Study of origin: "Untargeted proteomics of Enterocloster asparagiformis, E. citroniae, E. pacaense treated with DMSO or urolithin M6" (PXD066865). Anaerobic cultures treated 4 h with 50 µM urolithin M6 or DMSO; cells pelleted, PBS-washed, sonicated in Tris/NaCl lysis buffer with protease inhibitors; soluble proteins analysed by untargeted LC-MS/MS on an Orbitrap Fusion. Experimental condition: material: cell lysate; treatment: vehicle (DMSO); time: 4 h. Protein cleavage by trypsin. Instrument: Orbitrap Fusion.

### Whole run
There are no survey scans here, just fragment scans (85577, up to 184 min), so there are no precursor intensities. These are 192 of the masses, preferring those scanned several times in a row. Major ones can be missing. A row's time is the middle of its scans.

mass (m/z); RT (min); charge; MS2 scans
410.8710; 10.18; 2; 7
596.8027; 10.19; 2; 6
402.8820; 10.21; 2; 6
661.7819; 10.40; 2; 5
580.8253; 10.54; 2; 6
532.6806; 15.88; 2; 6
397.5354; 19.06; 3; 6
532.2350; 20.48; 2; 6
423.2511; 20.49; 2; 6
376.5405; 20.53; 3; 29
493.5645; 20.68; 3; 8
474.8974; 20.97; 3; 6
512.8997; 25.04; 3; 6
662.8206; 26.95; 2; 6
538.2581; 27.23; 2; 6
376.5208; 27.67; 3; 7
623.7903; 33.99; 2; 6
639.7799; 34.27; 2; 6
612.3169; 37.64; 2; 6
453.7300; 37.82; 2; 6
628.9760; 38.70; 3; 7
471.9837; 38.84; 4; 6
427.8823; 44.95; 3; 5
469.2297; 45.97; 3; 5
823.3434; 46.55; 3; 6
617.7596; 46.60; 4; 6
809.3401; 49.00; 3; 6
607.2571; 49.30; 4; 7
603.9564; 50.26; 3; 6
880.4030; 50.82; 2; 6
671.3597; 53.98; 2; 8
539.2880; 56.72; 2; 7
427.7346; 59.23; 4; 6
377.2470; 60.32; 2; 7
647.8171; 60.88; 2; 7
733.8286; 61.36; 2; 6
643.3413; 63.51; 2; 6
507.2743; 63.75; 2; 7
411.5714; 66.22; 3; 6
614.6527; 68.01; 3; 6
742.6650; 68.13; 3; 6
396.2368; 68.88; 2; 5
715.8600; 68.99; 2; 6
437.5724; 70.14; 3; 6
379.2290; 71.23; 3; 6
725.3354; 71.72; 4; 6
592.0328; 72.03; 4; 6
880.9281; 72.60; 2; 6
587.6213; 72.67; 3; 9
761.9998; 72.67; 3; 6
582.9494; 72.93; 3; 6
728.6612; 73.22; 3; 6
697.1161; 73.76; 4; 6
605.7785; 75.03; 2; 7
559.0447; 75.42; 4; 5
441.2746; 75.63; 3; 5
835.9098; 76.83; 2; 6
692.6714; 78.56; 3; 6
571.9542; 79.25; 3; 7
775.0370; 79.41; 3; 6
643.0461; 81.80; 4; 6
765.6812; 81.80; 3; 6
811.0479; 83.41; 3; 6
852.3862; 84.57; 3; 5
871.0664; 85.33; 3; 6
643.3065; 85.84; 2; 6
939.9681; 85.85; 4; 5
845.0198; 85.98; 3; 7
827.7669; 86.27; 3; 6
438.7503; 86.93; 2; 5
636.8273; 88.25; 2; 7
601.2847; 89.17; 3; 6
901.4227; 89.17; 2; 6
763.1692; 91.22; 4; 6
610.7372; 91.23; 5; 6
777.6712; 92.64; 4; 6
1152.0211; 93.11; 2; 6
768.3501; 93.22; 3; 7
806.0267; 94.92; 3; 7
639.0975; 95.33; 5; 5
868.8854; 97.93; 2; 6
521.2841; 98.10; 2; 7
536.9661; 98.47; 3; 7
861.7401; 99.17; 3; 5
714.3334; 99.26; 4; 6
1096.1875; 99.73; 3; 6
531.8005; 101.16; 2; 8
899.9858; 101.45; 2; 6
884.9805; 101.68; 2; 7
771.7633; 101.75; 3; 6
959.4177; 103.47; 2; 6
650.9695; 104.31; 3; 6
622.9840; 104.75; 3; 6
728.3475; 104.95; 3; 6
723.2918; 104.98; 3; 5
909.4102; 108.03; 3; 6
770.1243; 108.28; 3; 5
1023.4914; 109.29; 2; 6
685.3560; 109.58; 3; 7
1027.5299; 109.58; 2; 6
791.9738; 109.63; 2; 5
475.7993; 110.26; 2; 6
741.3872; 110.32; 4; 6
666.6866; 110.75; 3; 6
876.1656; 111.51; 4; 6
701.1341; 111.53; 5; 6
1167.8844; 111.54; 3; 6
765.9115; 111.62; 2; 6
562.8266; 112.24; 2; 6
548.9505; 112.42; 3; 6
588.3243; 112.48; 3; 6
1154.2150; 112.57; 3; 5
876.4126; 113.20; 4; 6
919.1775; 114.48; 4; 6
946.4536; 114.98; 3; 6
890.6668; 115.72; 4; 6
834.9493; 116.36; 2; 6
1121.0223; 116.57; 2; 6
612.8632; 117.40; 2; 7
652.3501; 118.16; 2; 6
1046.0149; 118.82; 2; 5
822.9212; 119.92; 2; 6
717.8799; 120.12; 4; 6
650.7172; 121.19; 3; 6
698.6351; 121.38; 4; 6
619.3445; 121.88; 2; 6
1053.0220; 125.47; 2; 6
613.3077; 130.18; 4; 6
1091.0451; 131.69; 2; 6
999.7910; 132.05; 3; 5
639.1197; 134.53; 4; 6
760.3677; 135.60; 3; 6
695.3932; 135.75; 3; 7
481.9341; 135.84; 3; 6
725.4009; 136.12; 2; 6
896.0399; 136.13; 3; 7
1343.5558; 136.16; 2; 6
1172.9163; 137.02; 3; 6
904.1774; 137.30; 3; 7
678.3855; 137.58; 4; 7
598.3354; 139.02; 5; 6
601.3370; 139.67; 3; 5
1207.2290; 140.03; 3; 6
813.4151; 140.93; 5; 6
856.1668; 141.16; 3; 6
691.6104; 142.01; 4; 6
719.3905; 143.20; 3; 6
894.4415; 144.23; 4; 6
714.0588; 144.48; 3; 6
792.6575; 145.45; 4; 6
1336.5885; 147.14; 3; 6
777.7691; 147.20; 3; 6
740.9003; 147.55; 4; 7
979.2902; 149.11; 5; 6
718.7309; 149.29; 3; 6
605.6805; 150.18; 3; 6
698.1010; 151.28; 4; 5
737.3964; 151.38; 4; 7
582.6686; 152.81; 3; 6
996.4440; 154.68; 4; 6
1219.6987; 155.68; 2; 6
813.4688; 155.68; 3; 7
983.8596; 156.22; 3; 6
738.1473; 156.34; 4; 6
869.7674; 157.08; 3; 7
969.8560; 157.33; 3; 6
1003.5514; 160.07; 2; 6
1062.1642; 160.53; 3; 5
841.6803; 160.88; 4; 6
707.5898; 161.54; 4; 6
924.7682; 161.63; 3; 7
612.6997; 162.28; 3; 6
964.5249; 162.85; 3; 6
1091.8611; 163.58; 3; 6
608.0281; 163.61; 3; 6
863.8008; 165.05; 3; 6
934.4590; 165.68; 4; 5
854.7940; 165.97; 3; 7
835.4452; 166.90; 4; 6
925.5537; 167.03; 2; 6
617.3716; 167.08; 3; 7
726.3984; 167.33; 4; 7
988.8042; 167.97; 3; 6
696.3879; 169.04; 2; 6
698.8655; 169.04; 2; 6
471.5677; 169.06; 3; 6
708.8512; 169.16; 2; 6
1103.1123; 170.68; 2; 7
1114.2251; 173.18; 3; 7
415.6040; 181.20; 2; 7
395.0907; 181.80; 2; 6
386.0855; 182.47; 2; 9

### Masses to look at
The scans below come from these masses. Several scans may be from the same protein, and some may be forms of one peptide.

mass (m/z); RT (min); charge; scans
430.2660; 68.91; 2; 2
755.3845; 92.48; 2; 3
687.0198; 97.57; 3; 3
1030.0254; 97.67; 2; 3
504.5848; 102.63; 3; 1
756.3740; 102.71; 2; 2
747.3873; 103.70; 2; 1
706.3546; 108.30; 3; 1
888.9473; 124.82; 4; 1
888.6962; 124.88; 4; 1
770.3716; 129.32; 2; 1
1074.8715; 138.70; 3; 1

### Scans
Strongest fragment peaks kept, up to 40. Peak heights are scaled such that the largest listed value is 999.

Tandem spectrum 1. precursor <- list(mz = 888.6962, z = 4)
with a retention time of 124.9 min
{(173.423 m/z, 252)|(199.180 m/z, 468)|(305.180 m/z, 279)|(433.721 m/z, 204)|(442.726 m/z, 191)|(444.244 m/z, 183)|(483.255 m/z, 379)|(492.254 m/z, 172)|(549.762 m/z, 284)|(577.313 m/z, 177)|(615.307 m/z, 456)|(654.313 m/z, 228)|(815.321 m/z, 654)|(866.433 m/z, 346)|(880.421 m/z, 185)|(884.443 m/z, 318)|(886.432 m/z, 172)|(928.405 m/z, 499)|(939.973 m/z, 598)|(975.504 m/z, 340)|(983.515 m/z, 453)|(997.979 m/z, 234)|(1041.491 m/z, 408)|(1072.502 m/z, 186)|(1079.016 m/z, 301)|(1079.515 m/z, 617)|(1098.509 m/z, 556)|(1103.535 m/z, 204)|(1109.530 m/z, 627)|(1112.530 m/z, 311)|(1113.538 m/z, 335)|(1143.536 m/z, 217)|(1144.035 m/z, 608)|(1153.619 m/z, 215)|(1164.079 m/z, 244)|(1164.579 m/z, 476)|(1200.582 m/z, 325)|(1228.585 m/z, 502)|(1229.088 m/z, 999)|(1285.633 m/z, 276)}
Explained peaks: 305.180 (y3); 654.313 (y6); 815.321 (y7); 928.405 (y8); 1041.491 (y9); 1112.530 (y10); 939.973 (y17^2); 1079.016 (y19^2); 1143.536 (y20^2); 1228.585 (y22^2); 615.307 (b6); 884.443 (b9); 442.726 (b9^2); 983.515 (b10); 492.254 (b10^2); 1153.619 (b12); 577.313 (b12^2); 1164.079 (b22^2); 866.433 (b9-18); 433.721 (b9-18^2); 483.255 (b10-18^2); 1079.515 (y19^2+i); 1113.538 (y10+i); 1164.579 (b22^2+i); 1229.088 (y22^2+i)
Top hit: NSKDGIPATVIGIEYDPNRTANIALIC[+58.0055]YADGTK - 0.90

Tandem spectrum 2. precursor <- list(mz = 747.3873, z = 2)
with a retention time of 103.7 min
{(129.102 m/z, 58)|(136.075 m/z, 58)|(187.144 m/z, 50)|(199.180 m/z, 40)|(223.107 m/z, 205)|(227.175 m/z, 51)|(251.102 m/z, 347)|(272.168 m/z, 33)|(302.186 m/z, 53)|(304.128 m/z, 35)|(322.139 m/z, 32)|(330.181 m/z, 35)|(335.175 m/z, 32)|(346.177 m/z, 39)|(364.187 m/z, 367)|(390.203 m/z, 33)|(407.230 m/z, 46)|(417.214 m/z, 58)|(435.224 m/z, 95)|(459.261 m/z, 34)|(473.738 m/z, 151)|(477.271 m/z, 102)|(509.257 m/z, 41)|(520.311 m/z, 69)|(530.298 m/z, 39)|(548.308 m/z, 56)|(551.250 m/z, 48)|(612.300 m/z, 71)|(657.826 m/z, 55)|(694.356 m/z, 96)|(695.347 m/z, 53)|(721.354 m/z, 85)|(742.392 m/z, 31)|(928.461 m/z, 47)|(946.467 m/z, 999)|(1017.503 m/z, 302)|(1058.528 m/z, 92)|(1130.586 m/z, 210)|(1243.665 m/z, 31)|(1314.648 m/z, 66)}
Explained peaks: 335.175 (y3); 551.250 (y5); 721.354 (y7); 946.467 (y9); 473.738 (y9^2); 1017.503 (y10); 509.257 (y10^2); 1130.586 (y11); 1243.665 (y12); 251.102 (b2); 364.187 (b3); 477.271 (b4); 548.308 (b5); 129.102 (y1-18); 928.461 (y9-18); 346.177 (b3-18); 459.261 (b4-18); 530.298 (b5-18); 223.107 (a2); 520.311 (a5); 199.180 (int. IL-28); 227.175 (int. IL); 612.300 (int. PQGLTD); 136.075 (imm(Y))
Top hit: SYILAPQGLTDGMK - 0.99

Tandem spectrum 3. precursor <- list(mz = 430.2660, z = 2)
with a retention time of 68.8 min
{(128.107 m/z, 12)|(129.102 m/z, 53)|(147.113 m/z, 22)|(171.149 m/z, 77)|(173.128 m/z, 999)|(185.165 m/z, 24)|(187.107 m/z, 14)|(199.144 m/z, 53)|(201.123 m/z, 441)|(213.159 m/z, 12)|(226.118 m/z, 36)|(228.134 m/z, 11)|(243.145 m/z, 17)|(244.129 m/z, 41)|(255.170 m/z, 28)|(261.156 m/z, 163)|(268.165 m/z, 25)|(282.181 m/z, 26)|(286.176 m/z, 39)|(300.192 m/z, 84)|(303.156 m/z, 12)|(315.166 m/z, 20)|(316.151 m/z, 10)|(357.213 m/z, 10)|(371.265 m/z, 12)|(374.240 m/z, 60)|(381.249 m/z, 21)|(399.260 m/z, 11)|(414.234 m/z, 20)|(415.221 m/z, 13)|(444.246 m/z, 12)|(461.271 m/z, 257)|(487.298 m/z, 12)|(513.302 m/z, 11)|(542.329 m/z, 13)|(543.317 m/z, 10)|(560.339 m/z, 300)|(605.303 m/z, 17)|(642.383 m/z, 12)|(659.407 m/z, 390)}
Explained peaks: 147.113 (y1); 261.156 (y2); 374.240 (y3); 461.271 (y4); 560.339 (y5); 659.407 (y6); 201.123 (b2); 300.192 (b3); 399.260 (b4); 129.102 (y1-18); 243.145 (y2-18); 244.129 (y2-17); 357.213 (y3-17); 444.246 (y4-17); 542.329 (y5-18); 543.317 (y5-17); 642.383 (y6-17); 282.181 (b3-18); 381.249 (b4-18); 173.128 (a2); 371.265 (a4); 171.149 (int. VV-28); 185.165 (int. LV-28); 187.107 (int. VS); 199.144 (int. VV); 213.159 (int. LV); 228.134 (int. LN); 268.165 (int. VVS-18); 286.176 (int. VVS); 315.166 (int. SLN); 414.234 (int. VSLN)
Top hit: SLVVSLNK - 0.99

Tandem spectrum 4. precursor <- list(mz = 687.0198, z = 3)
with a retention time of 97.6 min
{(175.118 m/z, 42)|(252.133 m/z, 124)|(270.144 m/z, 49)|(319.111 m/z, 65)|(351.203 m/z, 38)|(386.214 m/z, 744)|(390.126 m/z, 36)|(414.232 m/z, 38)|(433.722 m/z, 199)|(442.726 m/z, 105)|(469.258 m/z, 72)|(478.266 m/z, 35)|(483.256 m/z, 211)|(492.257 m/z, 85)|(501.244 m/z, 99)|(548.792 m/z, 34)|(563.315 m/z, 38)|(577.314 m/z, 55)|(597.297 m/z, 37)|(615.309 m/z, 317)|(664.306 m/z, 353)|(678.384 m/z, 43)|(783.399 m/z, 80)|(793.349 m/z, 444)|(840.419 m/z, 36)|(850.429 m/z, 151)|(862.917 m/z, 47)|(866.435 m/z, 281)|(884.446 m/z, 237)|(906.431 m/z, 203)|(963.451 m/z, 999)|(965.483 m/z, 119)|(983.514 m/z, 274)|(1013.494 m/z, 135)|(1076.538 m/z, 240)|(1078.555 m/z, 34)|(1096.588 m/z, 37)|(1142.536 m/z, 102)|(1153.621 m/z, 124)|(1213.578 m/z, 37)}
Relative to scan 1, the neutral mass is about 1492.72 Da lighter. Recurring here: scan 1's b6, b9, b9^2, b10, b10^2, b12 and b12^2.
Explained peaks: 175.118 (y1); 386.214 (y3); 501.244 (y4); 664.306 (y5); 793.349 (y6); 906.431 (y7); 963.451 (y8); 1076.538 (y9); 615.309 (b6); 783.399 (b8); 884.446 (b9); 442.726 (b9^2); 983.514 (b10); 492.257 (b10^2); 1096.588 (b11); 1153.621 (b12); 577.314 (b12^2); 597.297 (b6-18); 866.435 (b9-18); 433.722 (b9-18^2); 483.256 (b10-18^2); 252.133 (int. PAT-18); 270.144 (int. PAT); 414.232 (int. KDGI)
Top hit: NSKDGIPATVIGIEYDPNR - 0.99

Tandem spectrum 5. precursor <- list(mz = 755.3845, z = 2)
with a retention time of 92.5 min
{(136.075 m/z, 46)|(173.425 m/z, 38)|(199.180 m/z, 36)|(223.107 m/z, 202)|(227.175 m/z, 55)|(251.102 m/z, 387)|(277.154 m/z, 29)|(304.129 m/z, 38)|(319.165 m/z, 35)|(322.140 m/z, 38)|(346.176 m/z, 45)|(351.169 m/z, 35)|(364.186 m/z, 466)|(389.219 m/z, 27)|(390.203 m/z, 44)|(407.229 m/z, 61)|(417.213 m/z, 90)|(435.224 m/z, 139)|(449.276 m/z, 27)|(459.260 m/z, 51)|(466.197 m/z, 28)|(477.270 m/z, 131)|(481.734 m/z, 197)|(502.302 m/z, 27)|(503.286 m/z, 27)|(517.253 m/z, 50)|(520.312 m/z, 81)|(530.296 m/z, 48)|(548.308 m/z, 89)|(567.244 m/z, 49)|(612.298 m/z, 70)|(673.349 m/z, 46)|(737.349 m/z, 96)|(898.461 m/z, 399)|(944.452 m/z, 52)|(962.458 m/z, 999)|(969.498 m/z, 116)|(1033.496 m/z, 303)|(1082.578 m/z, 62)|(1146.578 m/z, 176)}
Compared with scan 2, the neutral mass is about 15.99 Da heavier. Shared peaks include that scan's b2, b3, b4 and b5. Shifted by that mass, divided by the ion's charge: scan 2's y3 to 351.169, y5 to 567.244, y7 to 737.349, y9 to 962.458, y9^2 to 481.734.
Explained peaks: 351.169 (y3); 466.197 (y4); 567.244 (y5); 737.349 (y7); 962.458 (y9); 481.734 (y9^2); 1033.496 (y10); 517.253 (y10^2); 1146.578 (y11); 251.102 (b2); 364.186 (b3); 477.270 (b4); 548.308 (b5); 673.349 (y7-64); 898.461 (y9-64); 944.452 (y9-18); 969.498 (y10-64); 1082.578 (y11-64); 346.176 (b3-18); 459.260 (b4-18); 530.296 (b5-18); 223.107 (a2); 449.276 (a4); 520.312 (a5); 199.180 (int. IL-28); 227.175 (int. IL); 277.154 (int. YI); 612.298 (int. PQGLTD); 136.075 (imm(Y))
Top hit: SYILAPQGLTDGM[Oxidation]K - 0.99

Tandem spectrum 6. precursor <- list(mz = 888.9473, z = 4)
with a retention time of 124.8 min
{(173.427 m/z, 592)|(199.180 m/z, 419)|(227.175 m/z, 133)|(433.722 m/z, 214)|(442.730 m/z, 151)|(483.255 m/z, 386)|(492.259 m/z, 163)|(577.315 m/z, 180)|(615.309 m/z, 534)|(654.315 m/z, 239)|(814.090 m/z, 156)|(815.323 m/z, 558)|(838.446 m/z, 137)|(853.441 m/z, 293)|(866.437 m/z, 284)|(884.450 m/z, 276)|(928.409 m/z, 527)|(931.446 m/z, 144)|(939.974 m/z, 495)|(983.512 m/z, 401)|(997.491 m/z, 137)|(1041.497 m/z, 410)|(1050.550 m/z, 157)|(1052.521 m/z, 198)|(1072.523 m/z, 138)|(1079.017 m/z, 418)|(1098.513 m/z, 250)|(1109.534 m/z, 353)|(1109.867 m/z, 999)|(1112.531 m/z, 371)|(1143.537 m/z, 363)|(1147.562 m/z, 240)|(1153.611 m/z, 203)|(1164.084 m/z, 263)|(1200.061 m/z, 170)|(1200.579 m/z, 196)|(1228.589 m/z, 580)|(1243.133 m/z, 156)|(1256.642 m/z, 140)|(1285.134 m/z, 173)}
Explained peaks: 654.315 (y6); 815.323 (y7); 928.409 (y8); 1041.497 (y9); 1112.531 (y10); 939.974 (y17^2); 997.491 (y18^2); 1079.017 (y19^2); 1143.537 (y20^2); 1228.589 (y22^2); 1285.134 (y23^2); 615.309 (b6); 884.450 (b9); 442.730 (b9^2); 983.512 (b10); 492.259 (b10^2); 1153.611 (b12); 577.315 (b12^2); 1164.084 (b22^2); 814.090 (b23^3); 931.446 (y17-17^2); 866.437 (b9-18); 433.722 (b9-18^2); 483.255 (b10-18^2); 199.180 (int. LI-28); 227.175 (int. LI)
Top hit: NSKDGIPATVIGIEYDPNRTANIALIC[+58.0055]YADGTK as its M+1 isotope - 0.90

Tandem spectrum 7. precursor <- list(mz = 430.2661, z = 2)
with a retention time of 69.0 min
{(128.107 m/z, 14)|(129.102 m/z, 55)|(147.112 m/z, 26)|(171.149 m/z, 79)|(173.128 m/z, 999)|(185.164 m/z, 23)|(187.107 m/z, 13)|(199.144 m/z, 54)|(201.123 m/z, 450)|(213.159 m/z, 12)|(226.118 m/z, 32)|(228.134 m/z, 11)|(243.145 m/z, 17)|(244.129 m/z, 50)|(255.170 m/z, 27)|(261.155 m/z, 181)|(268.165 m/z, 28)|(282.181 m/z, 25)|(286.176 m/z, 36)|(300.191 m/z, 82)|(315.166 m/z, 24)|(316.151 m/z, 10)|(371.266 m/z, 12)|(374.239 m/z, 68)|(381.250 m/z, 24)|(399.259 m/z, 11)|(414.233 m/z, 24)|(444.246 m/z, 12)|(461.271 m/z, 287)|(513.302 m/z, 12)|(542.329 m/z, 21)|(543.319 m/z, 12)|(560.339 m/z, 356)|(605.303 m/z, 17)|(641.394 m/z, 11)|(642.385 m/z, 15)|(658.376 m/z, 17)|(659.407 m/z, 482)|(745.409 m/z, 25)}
Same precursor as scan 3 and at about the same time. Shared peaks include that scan's b3, b4, y1, y2, y3, y4, y5 and y6.
Explained peaks: 147.112 (y1); 261.155 (y2); 374.239 (y3); 461.271 (y4); 560.339 (y5); 659.407 (y6); 201.123 (b2); 300.191 (b3); 399.259 (b4); 129.102 (y1-18); 243.145 (y2-18); 244.129 (y2-17); 444.246 (y4-17); 542.329 (y5-18); 641.394 (y6-18); 642.385 (y6-17); 282.181 (b3-18); 381.250 (b4-18); 173.128 (a2); 371.266 (a4); 171.149 (int. VV-28); 185.164 (int. LV-28); 187.107 (int. VS); 199.144 (int. VV); 213.159 (int. LV); 228.134 (int. LN); 268.165 (int. VVS-18); 286.176 (int. VVS); 315.166 (int. SLN); 414.233 (int. VSLN)
Top hit: SLVVSLNK - 0.99

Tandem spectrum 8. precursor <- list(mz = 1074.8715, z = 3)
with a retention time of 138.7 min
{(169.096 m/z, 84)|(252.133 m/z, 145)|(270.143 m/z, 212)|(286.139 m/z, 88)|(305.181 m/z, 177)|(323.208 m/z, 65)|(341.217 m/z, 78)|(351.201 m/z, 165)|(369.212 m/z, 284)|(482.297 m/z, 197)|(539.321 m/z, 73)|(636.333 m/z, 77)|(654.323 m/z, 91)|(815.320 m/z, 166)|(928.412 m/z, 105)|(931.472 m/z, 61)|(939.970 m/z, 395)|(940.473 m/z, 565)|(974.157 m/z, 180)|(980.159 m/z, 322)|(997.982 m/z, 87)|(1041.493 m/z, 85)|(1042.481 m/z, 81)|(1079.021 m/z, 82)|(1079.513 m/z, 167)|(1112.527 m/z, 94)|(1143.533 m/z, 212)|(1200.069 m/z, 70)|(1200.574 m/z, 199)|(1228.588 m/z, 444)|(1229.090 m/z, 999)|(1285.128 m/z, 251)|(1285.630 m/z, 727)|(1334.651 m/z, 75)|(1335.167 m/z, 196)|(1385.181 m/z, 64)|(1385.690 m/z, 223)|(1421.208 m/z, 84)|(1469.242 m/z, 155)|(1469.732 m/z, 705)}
Against scan 1, this peptide measures about 329.16 Da lighter. Recurring here: scan 1's y7, y8, y9, y10, y17^2, y19^2, y20^2 and y22^2. Moved by the same mass: scan 1's b6 to 286.139 (b3 here).
Explained peaks: 305.181 (y3); 815.320 (y7); 928.412 (y8); 1041.493 (y9); 1112.527 (y10); 939.970 (y17^2); 1079.021 (y19^2); 1143.533 (y20^2); 1200.069 (y21^2); 1228.588 (y22^2); 1334.651 (y24^2); 1385.181 (y25^2); 1469.242 (y27^2); 286.139 (b3); 1285.128 (b24^2); 931.472 (y17-17^2); 636.333 (b7-18); 252.133 (int. PAT-18); 270.143 (int. PAT); 369.212 (int. PATV); 482.297 (int. PATVI); 539.321 (int. PATVIG); 940.473 (y17^2+i); 1229.090 (y22^2+i); 1285.630 (b24^2+i)
Top hit: DGIPATVIGIEYDPNRTANIALIC[+58.0055]YADGTK - 0.90

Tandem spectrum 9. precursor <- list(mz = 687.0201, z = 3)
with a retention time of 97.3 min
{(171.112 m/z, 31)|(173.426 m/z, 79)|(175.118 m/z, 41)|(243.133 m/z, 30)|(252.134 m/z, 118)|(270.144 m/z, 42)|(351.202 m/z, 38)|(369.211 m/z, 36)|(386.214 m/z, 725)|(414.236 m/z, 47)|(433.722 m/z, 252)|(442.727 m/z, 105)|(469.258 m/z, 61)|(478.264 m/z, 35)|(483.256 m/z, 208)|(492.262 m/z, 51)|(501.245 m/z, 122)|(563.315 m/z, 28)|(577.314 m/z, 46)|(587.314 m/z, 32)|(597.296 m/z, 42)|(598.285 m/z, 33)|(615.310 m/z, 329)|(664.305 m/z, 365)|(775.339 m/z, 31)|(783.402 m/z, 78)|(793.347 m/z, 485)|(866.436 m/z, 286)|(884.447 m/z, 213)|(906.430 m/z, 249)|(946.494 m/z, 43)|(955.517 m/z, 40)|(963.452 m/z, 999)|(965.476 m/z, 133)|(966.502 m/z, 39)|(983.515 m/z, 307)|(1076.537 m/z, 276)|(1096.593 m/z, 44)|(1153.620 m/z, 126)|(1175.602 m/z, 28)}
Same precursor as scan 4 and at about the same time. Shared peaks include that scan's y1, y3, y4, y5, y6, y7, y8 and y9.
Explained peaks: 175.118 (y1); 386.214 (y3); 501.245 (y4); 664.305 (y5); 793.347 (y6); 906.430 (y7); 963.452 (y8); 1076.537 (y9); 1175.602 (y10); 615.310 (b6); 783.402 (b8); 884.447 (b9); 442.727 (b9^2); 983.515 (b10); 492.262 (b10^2); 1096.593 (b11); 1153.620 (b12); 577.314 (b12^2); 775.339 (y6-18); 597.296 (b6-18); 598.285 (b6-17); 866.436 (b9-18); 433.722 (b9-18^2); 483.256 (b10-18^2); 587.314 (a6); 955.517 (a10); 171.112 (int. GI); 243.133 (int. IE); 252.134 (int. PAT-18); 270.144 (int. PAT); 369.211 (int. PATV); 414.236 (int. KDGI)
Top hit: NSKDGIPATVIGIEYDPNR - 0.99

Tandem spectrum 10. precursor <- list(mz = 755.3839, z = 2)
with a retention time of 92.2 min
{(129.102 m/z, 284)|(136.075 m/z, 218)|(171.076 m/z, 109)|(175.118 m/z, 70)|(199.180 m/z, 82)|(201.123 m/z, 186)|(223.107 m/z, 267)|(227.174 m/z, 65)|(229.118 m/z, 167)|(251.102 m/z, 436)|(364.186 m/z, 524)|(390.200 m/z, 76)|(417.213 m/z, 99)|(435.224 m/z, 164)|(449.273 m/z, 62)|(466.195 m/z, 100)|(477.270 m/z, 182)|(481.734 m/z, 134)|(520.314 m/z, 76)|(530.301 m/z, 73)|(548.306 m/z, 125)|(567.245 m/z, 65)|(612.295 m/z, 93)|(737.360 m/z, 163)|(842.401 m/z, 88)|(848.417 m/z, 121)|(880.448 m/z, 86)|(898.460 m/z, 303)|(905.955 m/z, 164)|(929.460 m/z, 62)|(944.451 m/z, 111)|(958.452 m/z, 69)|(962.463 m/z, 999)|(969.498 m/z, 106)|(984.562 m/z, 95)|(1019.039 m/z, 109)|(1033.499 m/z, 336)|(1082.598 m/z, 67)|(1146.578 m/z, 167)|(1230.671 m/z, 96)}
Same precursor as scan 5 and at about the same time. Recurring here: that scan's b4, b5, y4, y5, y9, y9^2, y10 and y11.
Explained peaks: 466.195 (y4); 567.245 (y5); 962.463 (y9); 481.734 (y9^2); 1033.499 (y10); 1146.578 (y11); 251.102 (b2); 364.186 (b3); 477.270 (b4); 548.306 (b5); 129.102 (y1-18); 898.460 (y9-64); 944.451 (y9-18); 969.498 (y10-64); 530.301 (b5-18); 223.107 (a2); 449.273 (a4); 520.314 (a5); 199.180 (int. IL-28); 227.174 (int. IL); 612.295 (int. PQGLTD); 136.075 (imm(Y))
Top hit: SYILAPQGLTDGM[Oxidation]K - 0.99

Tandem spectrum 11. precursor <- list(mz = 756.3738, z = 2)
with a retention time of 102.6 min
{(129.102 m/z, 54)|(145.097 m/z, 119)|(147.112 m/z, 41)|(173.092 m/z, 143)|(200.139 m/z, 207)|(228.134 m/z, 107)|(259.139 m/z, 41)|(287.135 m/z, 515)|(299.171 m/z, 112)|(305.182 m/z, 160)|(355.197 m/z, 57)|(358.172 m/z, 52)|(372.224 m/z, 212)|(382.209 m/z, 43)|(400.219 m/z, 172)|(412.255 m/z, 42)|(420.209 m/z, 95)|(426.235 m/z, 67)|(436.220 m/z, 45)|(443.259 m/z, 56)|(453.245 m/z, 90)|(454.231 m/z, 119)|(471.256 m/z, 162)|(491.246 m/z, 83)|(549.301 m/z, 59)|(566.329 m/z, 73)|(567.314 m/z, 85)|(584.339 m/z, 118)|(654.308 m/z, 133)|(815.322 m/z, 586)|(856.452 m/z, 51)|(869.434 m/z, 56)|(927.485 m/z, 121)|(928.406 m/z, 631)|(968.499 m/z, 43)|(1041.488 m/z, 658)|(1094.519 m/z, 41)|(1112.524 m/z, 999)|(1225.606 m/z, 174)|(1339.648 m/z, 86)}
Relative to scan 8, this peptide measures about 1710.86 Da lighter. Recurring here: scan 8's y3, y7, y8, y9 and y10.
Explained peaks: 147.112 (y1); 305.182 (y3); 420.209 (y4); 491.246 (y5); 654.308 (y6); 815.322 (y7); 928.406 (y8); 1041.488 (y9); 1112.524 (y10); 1225.606 (y11); 1339.648 (y12); 173.092 (b2); 287.135 (b3); 400.219 (b4); 471.256 (b5); 584.339 (b6); 129.102 (y1-18); 1094.519 (y10-18); 382.209 (b4-18); 453.245 (b5-18); 454.231 (b5-17); 566.329 (b6-18); 567.314 (b6-17); 145.097 (a2); 259.139 (a3); 372.224 (a4); 443.259 (a5); 200.139 (int. NI-28); 228.134 (int. NI); 299.171 (int. ANI); 412.255 (int. NIAL)
Top hit: TANIALIC[+58.0055]YADGTK - 0.90

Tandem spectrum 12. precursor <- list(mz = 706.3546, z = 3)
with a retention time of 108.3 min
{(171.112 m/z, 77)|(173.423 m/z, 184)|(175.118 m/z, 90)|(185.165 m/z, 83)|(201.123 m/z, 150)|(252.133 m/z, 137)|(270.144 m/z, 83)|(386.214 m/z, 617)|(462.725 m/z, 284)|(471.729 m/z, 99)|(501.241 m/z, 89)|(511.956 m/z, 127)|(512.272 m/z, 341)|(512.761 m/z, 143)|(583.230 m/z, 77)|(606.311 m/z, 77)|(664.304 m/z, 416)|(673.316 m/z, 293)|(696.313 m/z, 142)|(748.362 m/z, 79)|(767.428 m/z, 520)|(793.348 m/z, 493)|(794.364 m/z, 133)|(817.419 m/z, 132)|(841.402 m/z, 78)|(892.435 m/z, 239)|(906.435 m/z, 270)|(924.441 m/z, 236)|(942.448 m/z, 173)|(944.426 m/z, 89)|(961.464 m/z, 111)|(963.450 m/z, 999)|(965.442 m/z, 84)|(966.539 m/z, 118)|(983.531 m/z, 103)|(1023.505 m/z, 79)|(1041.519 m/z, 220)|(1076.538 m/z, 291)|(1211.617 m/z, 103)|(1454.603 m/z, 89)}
Against scan 9, the neutral mass is about 58.00 Da heavier. The peaks in common include scan 9's y1, y3, y4, y5, y6, y7, y8 and y9. Shifted by that mass, divided by the ion's charge: scan 9's b6 to 673.316, b8 to 841.402, b9 to 942.448, b9^2 to 471.729, b10 to 1041.519.
Explained peaks: 175.118 (y1); 386.214 (y3); 501.241 (y4); 664.304 (y5); 793.348 (y6); 906.435 (y7); 963.450 (y8); 1076.538 (y9); 673.316 (b6); 841.402 (b8); 942.448 (b9); 471.729 (b9^2); 1041.519 (b10); 1211.617 (b12); 606.311 (b12^2); 924.441 (b9-18); 462.725 (b9-18^2); 1023.505 (b10-18); 171.112 (int. GI); 201.123 (int. TV); 252.133 (int. PAT-18); 270.144 (int. PAT)
Top hit: NSK[Carboxymethyl]DGIPATVIGIEYDPNR - 0.70; alternatively anything else - 0.30

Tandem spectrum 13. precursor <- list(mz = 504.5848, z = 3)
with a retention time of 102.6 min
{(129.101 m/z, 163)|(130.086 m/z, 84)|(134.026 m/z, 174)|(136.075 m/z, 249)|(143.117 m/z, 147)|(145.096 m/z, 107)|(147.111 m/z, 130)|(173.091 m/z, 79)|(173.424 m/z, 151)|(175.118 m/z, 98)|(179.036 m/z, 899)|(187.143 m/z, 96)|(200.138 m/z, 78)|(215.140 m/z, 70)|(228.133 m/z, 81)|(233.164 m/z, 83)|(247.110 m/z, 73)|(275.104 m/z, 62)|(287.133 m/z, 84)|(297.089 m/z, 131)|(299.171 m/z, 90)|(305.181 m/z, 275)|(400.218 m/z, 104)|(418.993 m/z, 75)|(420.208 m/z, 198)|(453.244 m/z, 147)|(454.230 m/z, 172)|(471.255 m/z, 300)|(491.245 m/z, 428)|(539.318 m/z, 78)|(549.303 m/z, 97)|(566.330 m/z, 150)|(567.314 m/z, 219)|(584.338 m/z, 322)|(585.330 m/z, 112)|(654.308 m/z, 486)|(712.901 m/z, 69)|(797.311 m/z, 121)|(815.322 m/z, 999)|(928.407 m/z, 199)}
Same neutral mass as scan 11, in a different charge state and at about the same time. Shared peaks include scan 11's b6, y1, y3, y4, y5, y6, y7 and y8.
Explained peaks: 147.111 (y1); 305.181 (y3); 420.208 (y4); 491.245 (y5); 654.308 (y6); 815.322 (y7); 928.407 (y8); 173.091 (b2); 287.133 (b3); 400.218 (b4); 471.255 (b5); 584.338 (b6); 129.101 (y1-18); 130.086 (y1-17); 797.311 (y7-18); 453.244 (b5-18); 454.230 (b5-17); 566.330 (b6-18); 567.314 (b6-17); 145.096 (a2); 200.138 (int. NI-28); 228.133 (int. NI); 247.110 (int. IC[+58.0055]-28); 275.104 (int. IC[+58.0055]); 299.171 (int. ANI); 136.075 (imm(Y))
Top hit: TANIALIC[+58.0055]YADGTK - 0.90

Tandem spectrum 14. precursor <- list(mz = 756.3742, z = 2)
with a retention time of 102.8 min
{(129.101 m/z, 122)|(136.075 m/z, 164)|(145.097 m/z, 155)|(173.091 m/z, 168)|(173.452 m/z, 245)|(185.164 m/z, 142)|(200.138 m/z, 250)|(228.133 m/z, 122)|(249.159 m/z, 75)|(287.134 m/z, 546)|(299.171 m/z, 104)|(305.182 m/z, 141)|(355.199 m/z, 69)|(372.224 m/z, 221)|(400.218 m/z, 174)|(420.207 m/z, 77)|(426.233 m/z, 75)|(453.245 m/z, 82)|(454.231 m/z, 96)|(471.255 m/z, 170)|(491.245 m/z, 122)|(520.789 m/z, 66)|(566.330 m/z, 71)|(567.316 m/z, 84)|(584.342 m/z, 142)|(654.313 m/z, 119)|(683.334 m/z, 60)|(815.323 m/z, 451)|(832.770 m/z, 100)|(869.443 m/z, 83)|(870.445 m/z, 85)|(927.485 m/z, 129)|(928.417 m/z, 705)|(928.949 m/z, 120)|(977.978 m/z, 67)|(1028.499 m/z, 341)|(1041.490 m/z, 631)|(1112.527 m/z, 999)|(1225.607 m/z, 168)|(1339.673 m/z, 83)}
The same precursor as scan 11 and at about the same time. Shared peaks include scan 11's y3, y4, y5, y6, y7, y9, y10 and y11.
Explained peaks: 305.182 (y3); 420.207 (y4); 491.245 (y5); 654.313 (y6); 815.323 (y7); 1041.490 (y9); 1112.527 (y10); 1225.607 (y11); 173.091 (b2); 287.134 (b3); 400.218 (b4); 471.255 (b5); 584.342 (b6); 129.101 (y1-18); 453.245 (b5-18); 454.231 (b5-17); 566.330 (b6-18); 567.316 (b6-17); 145.097 (a2); 372.224 (a4); 200.138 (int. NI-28); 228.133 (int. NI); 299.171 (int. ANI); 136.075 (imm(Y))
Top hit: TANIALIC[+58.0055]YADGTK - 0.90

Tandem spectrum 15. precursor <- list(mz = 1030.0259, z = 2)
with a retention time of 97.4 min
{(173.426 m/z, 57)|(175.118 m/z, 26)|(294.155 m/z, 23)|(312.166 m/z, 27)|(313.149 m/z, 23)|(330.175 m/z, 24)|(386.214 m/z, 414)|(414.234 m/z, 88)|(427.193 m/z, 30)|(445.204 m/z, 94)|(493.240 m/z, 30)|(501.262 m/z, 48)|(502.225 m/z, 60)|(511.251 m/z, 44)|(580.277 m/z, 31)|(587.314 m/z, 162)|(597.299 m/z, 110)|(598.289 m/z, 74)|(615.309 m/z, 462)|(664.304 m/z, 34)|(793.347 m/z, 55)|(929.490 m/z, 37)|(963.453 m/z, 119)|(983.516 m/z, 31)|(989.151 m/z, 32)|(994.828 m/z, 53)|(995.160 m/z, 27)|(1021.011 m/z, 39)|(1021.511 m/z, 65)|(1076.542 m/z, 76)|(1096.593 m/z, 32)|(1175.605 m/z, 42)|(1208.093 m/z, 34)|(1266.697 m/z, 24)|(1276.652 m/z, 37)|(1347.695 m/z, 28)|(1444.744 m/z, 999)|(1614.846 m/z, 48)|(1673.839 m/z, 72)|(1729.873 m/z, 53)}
Same neutral mass as scan 4, at another charge and at about the same time. Shared peaks include that scan's b10, b11, y1, y3, y5, y6, y8 and y9.
Explained peaks: 175.118 (y1); 386.214 (y3); 664.304 (y5); 793.347 (y6); 963.453 (y8); 1076.542 (y9); 1175.605 (y10); 1276.652 (y11); 1347.695 (y12); 1444.744 (y13); 1614.846 (y15); 1729.873 (y16); 929.490 (y17^2); 330.175 (b3); 445.204 (b4); 502.225 (b5); 615.309 (b6); 983.516 (b10); 1096.593 (b11); 1266.697 (b13); 1673.839 (b16); 312.166 (b3-18); 313.149 (b3-17); 427.193 (b4-18); 597.299 (b6-18); 587.314 (a6); 1021.011 (p-18^2); 1021.511 (p-17^2); 414.234 (int. KDGI)
Top hit: NSKDGIPATVIGIEYDPNR - 0.99

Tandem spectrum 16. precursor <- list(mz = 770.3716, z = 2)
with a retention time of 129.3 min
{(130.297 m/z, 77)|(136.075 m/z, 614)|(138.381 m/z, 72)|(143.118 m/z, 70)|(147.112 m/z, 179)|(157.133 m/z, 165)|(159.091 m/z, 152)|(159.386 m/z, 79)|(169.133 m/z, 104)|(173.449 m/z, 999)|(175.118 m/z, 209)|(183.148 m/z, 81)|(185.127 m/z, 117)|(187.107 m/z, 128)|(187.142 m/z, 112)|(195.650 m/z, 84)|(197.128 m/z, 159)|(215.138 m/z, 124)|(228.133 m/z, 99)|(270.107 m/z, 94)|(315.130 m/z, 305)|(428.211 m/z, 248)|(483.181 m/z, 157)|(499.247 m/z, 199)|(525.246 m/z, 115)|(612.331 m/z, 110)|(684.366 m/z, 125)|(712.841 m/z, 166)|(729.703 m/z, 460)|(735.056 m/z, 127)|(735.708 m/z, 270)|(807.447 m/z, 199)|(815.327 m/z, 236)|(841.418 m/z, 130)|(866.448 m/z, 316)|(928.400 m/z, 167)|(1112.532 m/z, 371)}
Explained peaks: 147.112 (y1); 815.327 (y7); 928.400 (y8); 1112.532 (y10); 315.130 (b3); 428.211 (b4); 499.247 (b5); 612.331 (b6); 136.075 (imm(Y))
Top hit: [+27.9949]-TANIALIC[+58.0055]YADGTK - 0.35; alternatively anything else - 0.65

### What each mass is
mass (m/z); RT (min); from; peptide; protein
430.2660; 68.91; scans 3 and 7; SLVVSLNK; rplB
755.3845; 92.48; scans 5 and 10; SYILAPQGLTDGM[Oxidation]K; rplB
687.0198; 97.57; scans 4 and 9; NSKDGIPATVIGIEYDPNR; rplB
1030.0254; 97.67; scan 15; NSKDGIPATVIGIEYDPNR; rplB
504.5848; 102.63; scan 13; TANIALIC[+58.0055]YADGTK; rplB
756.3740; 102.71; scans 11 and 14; TANIALIC[+58.0055]YADGTK; rplB
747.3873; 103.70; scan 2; SYILAPQGLTDGMK; rplB
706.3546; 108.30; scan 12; NSK[Carboxymethyl]DGIPATVIGIEYDPNR (uncertain); rplB, if the peptide is right
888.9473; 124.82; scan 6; NSKDGIPATVIGIEYDPNRTANIALIC[+58.0055]YADGTK as its M+1 isotope; rplB
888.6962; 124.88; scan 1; NSKDGIPATVIGIEYDPNRTANIALIC[+58.0055]YADGTK; rplB
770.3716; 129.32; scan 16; [+27.9949]-TANIALIC[+58.0055]YADGTK (only a guess); rplB, if the peptide is right
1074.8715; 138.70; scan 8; DGIPATVIGIEYDPNRTANIALIC[+58.0055]YADGTK; rplB

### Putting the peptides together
- Scans 1, 2, 3, 4, 5, 6, 7, 8, 9, 10, 11, 13, 14 and 15: 6 peptides of Large ribosomal subunit protein uL2 (rplB, A0A3E2V8H8, Enterocloster citroniae). These scans cover residues 32-39 and 70-116 of its 281 residues. Scans 12 and 16 may belong here too.